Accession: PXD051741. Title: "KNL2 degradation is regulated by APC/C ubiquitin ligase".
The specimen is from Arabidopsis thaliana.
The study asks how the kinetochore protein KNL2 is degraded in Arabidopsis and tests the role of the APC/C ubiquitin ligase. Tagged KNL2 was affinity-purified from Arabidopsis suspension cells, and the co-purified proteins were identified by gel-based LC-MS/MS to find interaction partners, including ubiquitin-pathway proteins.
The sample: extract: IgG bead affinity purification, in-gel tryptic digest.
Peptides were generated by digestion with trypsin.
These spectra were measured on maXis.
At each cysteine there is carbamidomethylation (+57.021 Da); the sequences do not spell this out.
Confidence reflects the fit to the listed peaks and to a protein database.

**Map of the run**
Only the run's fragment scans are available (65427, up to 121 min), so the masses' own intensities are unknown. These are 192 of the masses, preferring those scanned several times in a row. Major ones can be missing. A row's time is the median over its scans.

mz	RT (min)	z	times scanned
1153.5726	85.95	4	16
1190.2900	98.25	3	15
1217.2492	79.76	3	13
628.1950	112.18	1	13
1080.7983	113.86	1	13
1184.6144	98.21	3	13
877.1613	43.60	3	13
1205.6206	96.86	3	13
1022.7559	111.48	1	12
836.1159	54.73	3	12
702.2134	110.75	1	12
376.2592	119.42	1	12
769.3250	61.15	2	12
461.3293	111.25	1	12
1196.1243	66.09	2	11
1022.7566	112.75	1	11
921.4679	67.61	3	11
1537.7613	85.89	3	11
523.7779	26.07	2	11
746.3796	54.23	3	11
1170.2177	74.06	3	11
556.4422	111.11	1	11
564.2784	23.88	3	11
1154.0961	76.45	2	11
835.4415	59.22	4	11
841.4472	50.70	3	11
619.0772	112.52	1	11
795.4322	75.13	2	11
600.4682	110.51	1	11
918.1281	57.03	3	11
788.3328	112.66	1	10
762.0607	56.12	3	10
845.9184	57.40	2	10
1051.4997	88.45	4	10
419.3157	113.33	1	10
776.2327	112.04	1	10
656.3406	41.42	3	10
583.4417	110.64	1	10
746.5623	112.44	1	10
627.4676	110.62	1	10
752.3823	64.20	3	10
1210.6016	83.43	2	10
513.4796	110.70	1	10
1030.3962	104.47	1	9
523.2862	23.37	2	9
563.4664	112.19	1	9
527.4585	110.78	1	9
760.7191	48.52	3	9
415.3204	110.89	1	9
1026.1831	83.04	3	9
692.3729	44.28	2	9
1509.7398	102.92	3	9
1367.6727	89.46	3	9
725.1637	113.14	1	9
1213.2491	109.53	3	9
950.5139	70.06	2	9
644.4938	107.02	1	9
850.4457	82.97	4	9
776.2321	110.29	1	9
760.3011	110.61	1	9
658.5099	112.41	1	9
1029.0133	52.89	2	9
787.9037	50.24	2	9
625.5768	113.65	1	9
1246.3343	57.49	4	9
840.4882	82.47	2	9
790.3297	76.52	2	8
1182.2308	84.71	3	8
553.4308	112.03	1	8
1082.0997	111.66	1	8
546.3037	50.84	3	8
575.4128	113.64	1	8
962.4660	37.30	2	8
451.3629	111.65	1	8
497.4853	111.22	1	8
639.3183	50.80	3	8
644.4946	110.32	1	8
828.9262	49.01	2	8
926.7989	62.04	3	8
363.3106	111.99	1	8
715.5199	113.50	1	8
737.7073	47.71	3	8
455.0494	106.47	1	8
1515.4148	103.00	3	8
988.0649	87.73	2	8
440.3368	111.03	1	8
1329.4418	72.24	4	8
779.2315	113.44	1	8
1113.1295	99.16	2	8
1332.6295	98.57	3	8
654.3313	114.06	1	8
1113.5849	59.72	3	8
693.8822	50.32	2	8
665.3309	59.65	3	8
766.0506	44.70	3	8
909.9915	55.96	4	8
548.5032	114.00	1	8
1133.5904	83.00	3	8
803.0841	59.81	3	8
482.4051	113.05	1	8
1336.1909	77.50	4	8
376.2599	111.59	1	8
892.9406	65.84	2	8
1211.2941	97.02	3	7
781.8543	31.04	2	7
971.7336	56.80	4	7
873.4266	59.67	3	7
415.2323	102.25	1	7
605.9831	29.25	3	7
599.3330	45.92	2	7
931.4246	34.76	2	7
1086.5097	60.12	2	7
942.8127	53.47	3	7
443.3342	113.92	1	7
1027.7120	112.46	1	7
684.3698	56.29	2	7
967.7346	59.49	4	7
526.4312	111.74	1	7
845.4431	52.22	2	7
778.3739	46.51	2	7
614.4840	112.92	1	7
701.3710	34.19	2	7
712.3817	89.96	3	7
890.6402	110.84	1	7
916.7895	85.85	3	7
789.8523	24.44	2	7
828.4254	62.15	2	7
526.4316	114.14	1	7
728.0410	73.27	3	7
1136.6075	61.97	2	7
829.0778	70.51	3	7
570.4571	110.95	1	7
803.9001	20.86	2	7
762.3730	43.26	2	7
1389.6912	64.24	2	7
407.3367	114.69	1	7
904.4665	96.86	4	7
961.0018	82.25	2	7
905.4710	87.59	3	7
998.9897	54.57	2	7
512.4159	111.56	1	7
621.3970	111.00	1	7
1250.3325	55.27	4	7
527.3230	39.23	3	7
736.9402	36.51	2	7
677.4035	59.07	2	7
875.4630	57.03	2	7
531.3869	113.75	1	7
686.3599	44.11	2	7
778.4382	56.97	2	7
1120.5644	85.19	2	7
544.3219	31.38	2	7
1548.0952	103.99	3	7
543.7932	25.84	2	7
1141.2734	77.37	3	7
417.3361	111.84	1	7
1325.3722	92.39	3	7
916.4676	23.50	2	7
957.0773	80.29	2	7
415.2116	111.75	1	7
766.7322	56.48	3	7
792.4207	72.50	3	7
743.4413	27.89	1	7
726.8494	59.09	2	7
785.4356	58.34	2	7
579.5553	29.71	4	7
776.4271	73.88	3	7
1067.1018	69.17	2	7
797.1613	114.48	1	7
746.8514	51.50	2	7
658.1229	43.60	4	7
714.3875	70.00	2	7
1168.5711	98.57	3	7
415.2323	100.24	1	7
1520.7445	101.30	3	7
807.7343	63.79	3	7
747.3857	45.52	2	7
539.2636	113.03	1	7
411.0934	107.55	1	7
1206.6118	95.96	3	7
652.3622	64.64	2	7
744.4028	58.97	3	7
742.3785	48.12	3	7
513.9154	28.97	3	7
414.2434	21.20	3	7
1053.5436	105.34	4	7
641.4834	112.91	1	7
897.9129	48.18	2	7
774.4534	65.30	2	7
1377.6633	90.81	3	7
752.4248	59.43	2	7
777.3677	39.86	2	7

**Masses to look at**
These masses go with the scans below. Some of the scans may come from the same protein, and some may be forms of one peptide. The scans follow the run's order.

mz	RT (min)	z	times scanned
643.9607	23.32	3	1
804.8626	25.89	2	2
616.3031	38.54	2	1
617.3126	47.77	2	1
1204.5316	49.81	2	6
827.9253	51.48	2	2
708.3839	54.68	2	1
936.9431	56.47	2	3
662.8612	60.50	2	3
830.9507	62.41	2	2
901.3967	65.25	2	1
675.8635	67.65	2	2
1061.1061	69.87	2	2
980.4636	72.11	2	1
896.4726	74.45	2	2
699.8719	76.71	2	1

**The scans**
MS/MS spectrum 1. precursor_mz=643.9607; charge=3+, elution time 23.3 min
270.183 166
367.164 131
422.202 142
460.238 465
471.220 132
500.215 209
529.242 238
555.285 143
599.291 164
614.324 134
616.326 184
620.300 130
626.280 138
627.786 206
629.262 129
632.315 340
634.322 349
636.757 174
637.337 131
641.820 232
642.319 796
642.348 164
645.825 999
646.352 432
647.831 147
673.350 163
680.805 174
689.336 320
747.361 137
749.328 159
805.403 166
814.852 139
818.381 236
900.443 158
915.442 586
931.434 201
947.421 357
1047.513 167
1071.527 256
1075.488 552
Candidate: STLMHHYEEEGGVPSEK
How sure: fairly confident, 90%
Fragment matches:
270.183 166 ?
367.164 131 ?
422.202 142 ?
460.238 465 y4
471.220 132 ?
500.215 209 b8^2
529.242 238 ?
555.285 143 ?
599.291 164 ?
614.324 134 ?
616.326 184 y6
620.300 130 ?
626.280 138 ?
627.786 206 ?
629.262 129 b10^2
632.315 340 ?
634.322 349 ?
636.757 174 ?
637.337 131 ?
641.820 232 ?
642.319 796 ?
642.348 164 ?
645.825 999 ?
646.352 432 ?
647.831 147 ?
673.350 163 y7
680.805 174 y12^2
689.336 320 ?
747.361 137 ?
749.328 159 y13^2
805.403 166 ?
814.852 139 y14^2
818.381 236 ?
900.443 158 ?
915.442 586 ?
931.434 201 y9
947.421 357 ?
1047.513 167 ?
1071.527 256 ?
1075.488 552 ?

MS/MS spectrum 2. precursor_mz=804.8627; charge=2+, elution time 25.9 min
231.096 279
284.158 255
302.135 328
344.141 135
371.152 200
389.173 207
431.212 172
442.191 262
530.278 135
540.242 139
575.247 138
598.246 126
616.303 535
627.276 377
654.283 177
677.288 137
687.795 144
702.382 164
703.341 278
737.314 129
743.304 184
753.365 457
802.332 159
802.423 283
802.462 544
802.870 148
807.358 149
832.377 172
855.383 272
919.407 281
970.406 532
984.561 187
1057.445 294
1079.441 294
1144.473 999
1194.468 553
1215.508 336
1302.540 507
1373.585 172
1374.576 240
Candidate: VTTLDCSESPSEAGR
How sure: confident, 99%
Fragment matches:
231.096 279 ?
284.158 255 b3-18
302.135 328 ?
344.141 135 ?
371.152 200 ?
389.173 207 ?
431.212 172 TTLD internal
442.191 262 PSEAG internal
530.278 135 b5
540.242 139 ?
575.247 138 ?
598.246 126 ?
616.303 535 y6
627.276 377 ?
654.283 177 y12^2
677.288 137 ?
687.795 144 ?
702.382 164 ?
703.341 278 y7
737.314 129 ?
743.304 184 ?
753.365 457 ?
802.332 159 ?
802.423 283 ?
802.462 544 ?
802.870 148 ?
807.358 149 ?
832.377 172 y8
855.383 272 ?
919.407 281 y9
970.406 532 ?
984.561 187 ?
1057.445 294 ?
1079.441 294 y10
1144.473 999 ?
1194.468 553 y11
1215.508 336 ?
1302.540 507 ?
1373.585 172 ?
1374.576 240 ?

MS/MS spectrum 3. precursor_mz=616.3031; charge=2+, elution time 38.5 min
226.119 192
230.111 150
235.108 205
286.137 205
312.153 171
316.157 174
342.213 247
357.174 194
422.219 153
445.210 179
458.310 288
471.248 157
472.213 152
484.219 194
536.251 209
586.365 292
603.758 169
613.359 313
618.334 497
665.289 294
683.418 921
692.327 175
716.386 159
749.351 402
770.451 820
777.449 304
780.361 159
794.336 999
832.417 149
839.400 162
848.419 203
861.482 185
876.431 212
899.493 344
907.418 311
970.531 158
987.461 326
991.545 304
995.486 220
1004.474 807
Candidate: NIPIEEMTER
How sure: fairly confident, 95%
Fragment matches:
226.119 192 ?
230.111 150 ?
235.108 205 ?
286.137 205 ?
312.153 171 ?
316.157 174 ?
342.213 247 ?
357.174 194 ?
422.219 153 ?
445.210 179 y7-18^2
458.310 288 ?
471.248 157 ?
472.213 152 ?
484.219 194 ?
536.251 209 y4
586.365 292 ?
603.758 169 ?
613.359 313 ?
618.334 497 ?
665.289 294 y5
683.418 921 ?
692.327 175 ?
716.386 159 ?
749.351 402 ?
770.451 820 ?
777.449 304 ?
780.361 159 ?
794.336 999 y6
832.417 149 ?
839.400 162 ?
848.419 203 ?
861.482 185 ?
876.431 212 ?
899.493 344 ?
907.418 311 y7
970.531 158 ?
987.461 326 ?
991.545 304 ?
995.486 220 ?
1004.474 807 y8
Likely interfering peptide: YKEAAELAAESPQGILR, 3+, precursor 615.99. Ions: 458.310 y4, 586.365 y5, 683.418 y6, 692.327 b6, 770.451 y7, 899.493 y8, 970.531 y9

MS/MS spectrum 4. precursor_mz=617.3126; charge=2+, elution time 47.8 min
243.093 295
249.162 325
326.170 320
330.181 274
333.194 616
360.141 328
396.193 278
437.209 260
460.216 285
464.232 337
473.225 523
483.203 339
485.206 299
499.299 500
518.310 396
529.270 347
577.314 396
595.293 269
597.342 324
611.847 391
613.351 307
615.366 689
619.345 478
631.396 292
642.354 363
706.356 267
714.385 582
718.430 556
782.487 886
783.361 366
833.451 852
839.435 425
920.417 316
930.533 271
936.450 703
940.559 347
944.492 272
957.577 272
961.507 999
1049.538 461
Candidate: SPLTEEIMWK
How sure: confident, 99%
Fragment matches:
243.093 295 ?
249.162 325 ?
326.170 320 ?
330.181 274 ?
333.194 616 y2
360.141 328 ?
396.193 278 ?
437.209 260 ?
460.216 285 y7-17^2
464.232 337 y3
473.225 523 ?
483.203 339 ?
485.206 299 ?
499.299 500 ?
518.310 396 ?
529.270 347 ?
577.314 396 y4
595.293 269 ?
597.342 324 ?
611.847 391 ?
613.351 307 ?
615.366 689 ?
619.345 478 ?
631.396 292 ?
642.354 363 ?
706.356 267 y5
714.385 582 ?
718.430 556 ?
782.487 886 ?
783.361 366 ?
833.451 852 ?
839.435 425 ?
920.417 316 ?
930.533 271 ?
936.450 703 y7
940.559 347 ?
944.492 272 ?
957.577 272 ?
961.507 999 ?
1049.538 461 y8

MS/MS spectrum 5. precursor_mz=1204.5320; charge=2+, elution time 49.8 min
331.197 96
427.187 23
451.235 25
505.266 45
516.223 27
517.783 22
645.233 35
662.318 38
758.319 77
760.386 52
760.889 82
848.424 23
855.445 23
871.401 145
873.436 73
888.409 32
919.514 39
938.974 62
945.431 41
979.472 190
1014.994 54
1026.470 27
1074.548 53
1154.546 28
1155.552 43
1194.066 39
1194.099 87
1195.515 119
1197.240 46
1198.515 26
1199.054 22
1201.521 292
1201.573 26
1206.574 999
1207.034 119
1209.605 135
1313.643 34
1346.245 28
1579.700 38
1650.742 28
Candidate: no confident match

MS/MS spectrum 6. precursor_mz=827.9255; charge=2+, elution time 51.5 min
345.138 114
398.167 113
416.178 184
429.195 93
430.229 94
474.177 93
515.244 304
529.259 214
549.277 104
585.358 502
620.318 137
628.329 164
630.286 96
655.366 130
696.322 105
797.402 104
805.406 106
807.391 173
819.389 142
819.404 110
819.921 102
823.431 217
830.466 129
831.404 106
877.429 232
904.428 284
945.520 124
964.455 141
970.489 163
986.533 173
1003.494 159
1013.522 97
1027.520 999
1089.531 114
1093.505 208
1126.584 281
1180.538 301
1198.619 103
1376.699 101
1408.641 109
Candidate: ISGAEAVGFFQGSGLSK
How sure: fairly confident, 90%
Fragment matches:
345.138 114 SGAE internal
398.167 113 ?
416.178 184 ?
429.195 93 ?
430.229 94 ?
474.177 93 ?
515.244 304 ?
529.259 214 b6
549.277 104 ?
585.358 502 ?
620.318 137 ?
628.329 164 b7
630.286 96 ?
655.366 130 ?
696.322 105 ?
797.402 104 ?
805.406 106 ?
807.391 173 ?
819.389 142 ?
819.404 110 p-17^2
819.921 102 ?
823.431 217 y8
830.466 129 ?
831.404 106 ?
877.429 232 ?
904.428 284 ?
945.520 124 ?
964.455 141 ?
970.489 163 y9
986.533 173 ?
1003.494 159 ?
1013.522 97 ?
1027.520 999 y10
1089.531 114 b11-18
1093.505 208 ?
1126.584 281 y11
1180.538 301 ?
1198.619 103 ?
1376.699 101 ?
1408.641 109 ?

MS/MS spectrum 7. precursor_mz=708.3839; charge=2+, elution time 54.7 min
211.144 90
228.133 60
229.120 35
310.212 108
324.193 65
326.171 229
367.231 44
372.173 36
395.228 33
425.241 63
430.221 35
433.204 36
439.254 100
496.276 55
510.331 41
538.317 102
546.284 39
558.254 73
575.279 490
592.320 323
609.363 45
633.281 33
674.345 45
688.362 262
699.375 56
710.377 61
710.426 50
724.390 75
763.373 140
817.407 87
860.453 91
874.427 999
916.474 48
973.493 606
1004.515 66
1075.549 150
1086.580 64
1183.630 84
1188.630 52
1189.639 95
Candidate: QVLAQIWSLSDR
How sure: fairly confident, 90%
Fragment matches:
211.144 90 ?
228.133 60 b2
229.120 35 ?
310.212 108 ?
324.193 65 b3-17
326.171 229 ?
367.231 44 ?
372.173 36 ?
395.228 33 b4-17
425.241 63 ?
430.221 35 y7-17^2
433.204 36 ?
439.254 100 ?
496.276 55 ?
510.331 41 ?
538.317 102 ?
546.284 39 ?
558.254 73 ?
575.279 490 ?
592.320 323 ?
609.363 45 ?
633.281 33 ?
674.345 45 ?
688.362 262 ?
699.375 56 p-18^2
710.377 61 ?
710.426 50 ?
724.390 75 ?
763.373 140 y6
817.407 87 ?
860.453 91 ?
874.427 999 ?
916.474 48 ?
973.493 606 ?
1004.515 66 y8
1075.549 150 y9
1086.580 64 ?
1183.630 84 ?
1188.630 52 y10
1189.639 95 ?

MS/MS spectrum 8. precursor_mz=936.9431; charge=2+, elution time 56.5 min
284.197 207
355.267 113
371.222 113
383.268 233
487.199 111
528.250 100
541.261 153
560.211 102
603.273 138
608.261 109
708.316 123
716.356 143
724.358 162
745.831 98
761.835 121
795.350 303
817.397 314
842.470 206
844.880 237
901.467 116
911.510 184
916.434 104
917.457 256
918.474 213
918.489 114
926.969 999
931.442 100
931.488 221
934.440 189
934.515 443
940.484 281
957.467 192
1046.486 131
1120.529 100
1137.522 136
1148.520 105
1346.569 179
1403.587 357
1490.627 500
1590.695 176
Candidate: ALVVSGN(deam)GGDMFSSFQQK
How sure: leaning, 80%
Fragment matches:
284.197 207 b3
355.267 113 ?
371.222 113 ?
383.268 233 b4
487.199 111 ?
528.250 100 ?
541.261 153 ?
560.211 102 ?
603.273 138 ?
608.261 109 ?
708.316 123 ?
716.356 143 ?
724.358 162 y6
745.831 98 ?
761.835 121 ?
795.350 303 y15^2
817.397 314 ?
842.470 206 ?
844.880 237 y16^2
901.467 116 ?
911.510 184 ?
916.434 104 ?
917.457 256 ?
918.474 213 ?
918.489 114 ?
926.969 999 ?
931.442 100 ?
931.488 221 ?
934.440 189 ?
934.515 443 ?
940.484 281 ?
957.467 192 ?
1046.486 131 ?
1120.529 100 ?
1137.522 136 ?
1148.520 105 ?
1346.569 179 y12
1403.587 357 y13
1490.627 500 y14
1590.695 176 ?

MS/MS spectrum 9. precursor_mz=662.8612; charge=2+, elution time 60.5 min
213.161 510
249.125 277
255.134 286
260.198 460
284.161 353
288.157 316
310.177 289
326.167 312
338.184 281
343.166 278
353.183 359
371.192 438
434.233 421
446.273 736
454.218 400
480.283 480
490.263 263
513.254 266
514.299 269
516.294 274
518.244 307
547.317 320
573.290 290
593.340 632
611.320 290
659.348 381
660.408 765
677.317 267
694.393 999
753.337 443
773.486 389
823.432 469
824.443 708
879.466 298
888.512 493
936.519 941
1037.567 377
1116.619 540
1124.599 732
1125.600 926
Candidate: SLSTLETFWLK
How sure: confident, 99%
Fragment matches:
213.161 510 ?
249.125 277 ?
255.134 286 ?
260.198 460 y2
284.161 353 ?
288.157 316 b3
310.177 289 ?
326.167 312 ?
338.184 281 ?
343.166 278 ?
353.183 359 ?
371.192 438 b4-18
434.233 421 ?
446.273 736 y3
454.218 400 ?
480.283 480 ?
490.263 263 ?
513.254 266 ?
514.299 269 ?
516.294 274 ?
518.244 307 ?
547.317 320 ?
573.290 290 ?
593.340 632 y4
611.320 290 ?
659.348 381 ?
660.408 765 ?
677.317 267 ?
694.393 999 y5
753.337 443 ?
773.486 389 ?
823.432 469 y6
824.443 708 ?
879.466 298 ?
888.512 493 ?
936.519 941 y7
1037.567 377 y8
1116.619 540 ?
1124.599 732 y9
1125.600 926 y9 isotope

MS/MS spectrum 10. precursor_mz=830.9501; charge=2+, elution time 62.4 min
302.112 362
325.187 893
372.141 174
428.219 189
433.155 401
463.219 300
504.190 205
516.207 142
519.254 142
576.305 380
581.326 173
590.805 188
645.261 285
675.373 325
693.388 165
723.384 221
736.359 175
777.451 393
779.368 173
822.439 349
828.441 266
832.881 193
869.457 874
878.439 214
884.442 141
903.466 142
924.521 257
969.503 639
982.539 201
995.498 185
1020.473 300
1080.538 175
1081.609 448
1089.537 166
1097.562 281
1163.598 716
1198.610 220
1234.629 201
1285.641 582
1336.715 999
Candidate: PVQPDSLFPVFSVTK
How sure: leaning, 75%
Fragment matches:
302.112 362 ?
325.187 893 b3
372.141 174 ?
428.219 189 ?
433.155 401 ?
463.219 300 DSLF internal
504.190 205 ?
516.207 142 ?
519.254 142 b5-18
576.305 380 ?
581.326 173 y5
590.805 188 ?
645.261 285 ?
675.373 325 ?
693.388 165 ?
723.384 221 ?
736.359 175 ?
777.451 393 y7
779.368 173 ?
822.439 349 p-17^2
828.441 266 ?
832.881 193 ?
869.457 874 ?
878.439 214 ?
884.442 141 b8
903.466 142 ?
924.521 257 y8
969.503 639 ?
982.539 201 ?
995.498 185 ?
1020.473 300 ?
1080.538 175 ?
1081.609 448 ?
1089.537 166 ?
1097.562 281 ?
1163.598 716 ?
1198.610 220 ?
1234.629 201 ?
1285.641 582 ?
1336.715 999 y12

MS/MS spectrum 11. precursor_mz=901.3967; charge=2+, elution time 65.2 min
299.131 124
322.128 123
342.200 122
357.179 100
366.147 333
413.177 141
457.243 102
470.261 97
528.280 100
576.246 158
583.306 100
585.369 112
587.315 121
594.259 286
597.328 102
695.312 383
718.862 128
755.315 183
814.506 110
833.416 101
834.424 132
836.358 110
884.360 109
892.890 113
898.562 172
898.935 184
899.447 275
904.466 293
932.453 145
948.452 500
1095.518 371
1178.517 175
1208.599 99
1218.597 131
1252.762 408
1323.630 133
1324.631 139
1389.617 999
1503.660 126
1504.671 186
Candidate: (ac)-AGQNPNMDQFEAYFK
How sure: confident, 99%
Fragment matches:
299.131 124 b3
322.128 123 ?
342.200 122 ?
357.179 100 ?
366.147 333 ?
413.177 141 b4
457.243 102 y3
470.261 97 ?
528.280 100 y4
576.246 158 ?
583.306 100 ?
585.369 112 ?
587.315 121 ?
594.259 286 ?
597.328 102 ?
695.312 383 y11^2
718.862 128 ?
755.315 183 b7
814.506 110 ?
833.416 101 ?
834.424 132 ?
836.358 110 y14-17^2
884.360 109 ?
892.890 113 p-17^2
898.562 172 ?
898.935 184 ?
899.447 275 ?
904.466 293 ?
932.453 145 y7
948.452 500 ?
1095.518 371 ?
1178.517 175 y9
1208.599 99 ?
1218.597 131 ?
1252.762 408 ?
1323.630 133 ?
1324.631 139 ?
1389.617 999 y11
1503.660 126 y12
1504.671 186 y12 isotope

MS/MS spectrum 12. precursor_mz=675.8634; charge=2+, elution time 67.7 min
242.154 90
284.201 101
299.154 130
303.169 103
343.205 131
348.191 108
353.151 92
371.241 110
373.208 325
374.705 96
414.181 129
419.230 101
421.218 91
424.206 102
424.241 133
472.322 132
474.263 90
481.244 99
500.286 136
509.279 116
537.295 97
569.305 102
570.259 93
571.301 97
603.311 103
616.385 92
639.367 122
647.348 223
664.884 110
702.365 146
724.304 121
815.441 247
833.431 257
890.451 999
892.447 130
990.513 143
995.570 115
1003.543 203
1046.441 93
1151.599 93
Candidate: SLFLGWFEPVR
How sure: confident, 99%
Fragment matches:
242.154 90 ?
284.201 101 ?
299.154 130 ?
303.169 103 ?
343.205 131 ?
348.191 108 b3
353.151 92 ?
371.241 110 y3
373.208 325 ?
374.705 96 ?
414.181 129 ?
419.230 101 ?
421.218 91 ?
424.206 102 ?
424.241 133 ?
472.322 132 ?
474.263 90 ?
481.244 99 ?
500.286 136 y4
509.279 116 ?
537.295 97 ?
569.305 102 ?
570.259 93 ?
571.301 97 ?
603.311 103 ?
616.385 92 ?
639.367 122 ?
647.348 223 y5
664.884 110 ?
702.365 146 ?
724.304 121 ?
815.441 247 ?
833.431 257 y6
890.451 999 y7
892.447 130 ?
990.513 143 ?
995.570 115 ?
1003.543 203 y8
1046.441 93 ?
1151.599 93 ?

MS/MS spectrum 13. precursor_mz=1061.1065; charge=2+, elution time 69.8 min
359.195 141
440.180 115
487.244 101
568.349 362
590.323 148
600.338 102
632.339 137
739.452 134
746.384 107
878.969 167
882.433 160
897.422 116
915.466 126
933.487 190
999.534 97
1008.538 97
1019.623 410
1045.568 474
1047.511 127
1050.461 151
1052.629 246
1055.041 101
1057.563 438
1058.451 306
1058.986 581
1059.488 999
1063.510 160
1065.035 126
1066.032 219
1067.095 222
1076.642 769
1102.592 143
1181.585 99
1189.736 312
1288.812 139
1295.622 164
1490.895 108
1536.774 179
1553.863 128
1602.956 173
Candidate: GAAGYVLNSVLGPALGLPLNPK
How sure: fairly confident, 90%
Fragment matches:
359.195 141 ?
440.180 115 ?
487.244 101 ?
568.349 362 y5
590.323 148 ?
600.338 102 ?
632.339 137 b7
739.452 134 ?
746.384 107 b8
878.969 167 ?
882.433 160 ?
897.422 116 ?
915.466 126 b10-17
933.487 190 ?
999.534 97 ?
1008.538 97 ?
1019.623 410 y10
1045.568 474 b11
1047.511 127 ?
1050.461 151 ?
1052.629 246 ?
1055.041 101 ?
1057.563 438 ?
1058.451 306 ?
1058.986 581 ?
1059.488 999 ?
1063.510 160 ?
1065.035 126 ?
1066.032 219 ?
1067.095 222 ?
1076.642 769 y11
1102.592 143 b12
1181.585 99 ?
1189.736 312 y12
1288.812 139 y13
1295.622 164 ?
1490.895 108 ?
1536.774 179 ?
1553.863 128 b17
1602.956 173 y16

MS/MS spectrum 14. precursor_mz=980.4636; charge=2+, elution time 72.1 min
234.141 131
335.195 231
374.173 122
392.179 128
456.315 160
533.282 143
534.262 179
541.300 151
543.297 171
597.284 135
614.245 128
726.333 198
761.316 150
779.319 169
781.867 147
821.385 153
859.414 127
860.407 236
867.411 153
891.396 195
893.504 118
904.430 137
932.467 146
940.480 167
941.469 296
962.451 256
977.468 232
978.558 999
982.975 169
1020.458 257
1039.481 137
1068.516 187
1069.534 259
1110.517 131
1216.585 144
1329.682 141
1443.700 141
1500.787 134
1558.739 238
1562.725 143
Candidate: AAASTDDFLQTLEDFTSK
How sure: confident, 99%
Fragment matches:
234.141 131 y2
335.195 231 y3
374.173 122 ?
392.179 128 ?
456.315 160 ?
533.282 143 ?
534.262 179 ?
541.300 151 ?
543.297 171 ?
597.284 135 y5
614.245 128 b7-18
726.333 198 y6
761.316 150 b8-18
779.319 169 b8
781.867 147 ?
821.385 153 y14-18^2
859.414 127 ?
860.407 236 ?
867.411 153 ?
891.396 195 ?
893.504 118 ?
904.430 137 ?
932.467 146 ?
940.480 167 y8
941.469 296 ?
962.451 256 ?
977.468 232 ?
978.558 999 ?
982.975 169 ?
1020.458 257 b10
1039.481 137 ?
1068.516 187 y9
1069.534 259 ?
1110.517 131 ?
1216.585 144 b12-18
1329.682 141 ?
1443.700 141 y12
1500.787 134 ?
1558.739 238 y13
1562.725 143 ?

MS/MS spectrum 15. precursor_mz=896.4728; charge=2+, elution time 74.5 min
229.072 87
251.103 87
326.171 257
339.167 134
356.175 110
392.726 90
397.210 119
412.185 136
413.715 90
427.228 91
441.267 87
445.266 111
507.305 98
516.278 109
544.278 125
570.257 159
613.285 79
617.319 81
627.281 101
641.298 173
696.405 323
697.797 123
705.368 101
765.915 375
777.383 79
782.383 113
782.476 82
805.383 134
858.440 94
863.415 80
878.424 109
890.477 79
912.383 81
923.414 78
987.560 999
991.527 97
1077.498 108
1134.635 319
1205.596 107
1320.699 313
Candidate: FNPIDAFPGDIVIFAR
How sure: fairly confident, 90%
Fragment matches:
229.072 87 ?
251.103 87 ?
326.171 257 PID internal
339.167 134 ?
356.175 110 ?
392.726 90 ?
397.210 119 PIDA internal
412.185 136 ?
413.715 90 ?
427.228 91 ?
441.267 87 DIVI internal
445.266 111 ?
507.305 98 ?
516.278 109 ?
544.278 125 PIDAF internal
570.257 159 b5-17
613.285 79 ?
617.319 81 ?
627.281 101 ?
641.298 173 b6-17
696.405 323 ?
697.797 123 ?
705.368 101 ?
765.915 375 y14^2
777.383 79 ?
782.383 113 ?
782.476 82 ?
805.383 134 b7
858.440 94 ?
863.415 80 ?
878.424 109 ?
890.477 79 ?
912.383 81 ?
923.414 78 ?
987.560 999 y9
991.527 97 ?
1077.498 108 ?
1134.635 319 y10
1205.596 107 ?
1320.699 313 y12

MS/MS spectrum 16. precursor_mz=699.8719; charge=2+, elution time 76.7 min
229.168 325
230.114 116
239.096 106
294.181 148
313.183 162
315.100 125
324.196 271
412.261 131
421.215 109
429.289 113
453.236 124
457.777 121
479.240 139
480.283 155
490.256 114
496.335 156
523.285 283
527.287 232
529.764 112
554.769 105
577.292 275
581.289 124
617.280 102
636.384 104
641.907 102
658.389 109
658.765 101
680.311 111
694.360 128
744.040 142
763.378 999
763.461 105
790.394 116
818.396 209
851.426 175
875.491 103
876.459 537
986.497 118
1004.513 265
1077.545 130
Candidate: (pyro)-QVLAQIWSLSDR
How sure: confident, 99%
Fragment matches:
229.168 325 ?
230.114 116 ?
239.096 106 ?
294.181 148 ?
313.183 162 ?
315.100 125 ?
324.196 271 b3
412.261 131 ?
421.215 109 ?
429.289 113 ?
453.236 124 ?
457.777 121 ?
479.240 139 ?
480.283 155 ?
490.256 114 y4
496.335 156 ?
523.285 283 b5
527.287 232 ?
529.764 112 y9-17^2
554.769 105 ?
577.292 275 y5
581.289 124 ?
617.280 102 ?
636.384 104 ?
641.907 102 ?
658.389 109 ?
658.765 101 ?
680.311 111 ?
694.360 128 ?
744.040 142 ?
763.378 999 y6
763.461 105 ?
790.394 116 ?
818.396 209 ?
851.426 175 ?
875.491 103 ?
876.459 537 y7
986.497 118 y8-18
1004.513 265 y8
1077.545 130 ?

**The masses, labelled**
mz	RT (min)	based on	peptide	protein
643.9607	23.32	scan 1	STLMHHYEEEGGVPSEK	CRWN4
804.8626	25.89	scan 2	VTTLDCSESPSEAGR	CRWN4
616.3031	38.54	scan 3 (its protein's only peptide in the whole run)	NIPIEEMTER	STP13 (rests on one peptide)
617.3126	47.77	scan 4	SPLTEEIMWK	CRWN4
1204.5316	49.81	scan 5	unlabelled	-
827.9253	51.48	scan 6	ISGAEAVGFFQGSGLSK	ATEH1
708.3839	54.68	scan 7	QVLAQIWSLSDR	ATEH1
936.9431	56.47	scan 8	ALVVSGN(deam)GGDMFSSFQQK (uncertain)	ATEH1, if the peptide is right
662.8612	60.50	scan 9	SLSTLETFWLK	GSTT1 (or a close relative)
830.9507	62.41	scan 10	PVQPDSLFPVFSVTK (uncertain)	ABC1 family protein (F4KIJ2), if the peptide is right
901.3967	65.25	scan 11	(ac)-AGQNPNMDQFEAYFK	ATEH1
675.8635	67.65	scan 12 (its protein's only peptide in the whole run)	SLFLGWFEPVR	RPOT1 (rests on one peptide)
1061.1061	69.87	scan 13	GAAGYVLNSVLGPALGLPLNPK	GSTT1 (or a close relative)
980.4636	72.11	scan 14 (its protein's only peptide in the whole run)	AAASTDDFLQTLEDFTSK	Methyltransferase type 11 domain-containing protein (A0A178VRB6) (rests on one peptide)
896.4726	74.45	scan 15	FNPIDAFPGDIVIFAR	ABC1 family protein (F4KIJ2)
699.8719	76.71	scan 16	(pyro)-QVLAQIWSLSDR	ATEH1

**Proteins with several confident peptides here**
- Scans 1, 2 and 4: 3 peptides of Protein CROWDED NUCLEI 4 (CRWN4, Q9FLH0). These scans cover residues 33-42, 834-850 and 962-976 of its 1010 residues.
- Scans 6, 7, 11 and 16: 3 peptides of Calcium-binding EF hand family protein (ATEH1, Q9LM78). These scans cover residues 2-16 and 26-54 of its 1019 residues. Scan 8 may belong here too.
- Scans 9 and 13: 2 peptides of Glutathione S-transferase T1 (GSTT1, Q9ZRT5). These scans cover residues 111-132 and 144-154 of its 245 residues. Each could also come from a close relative.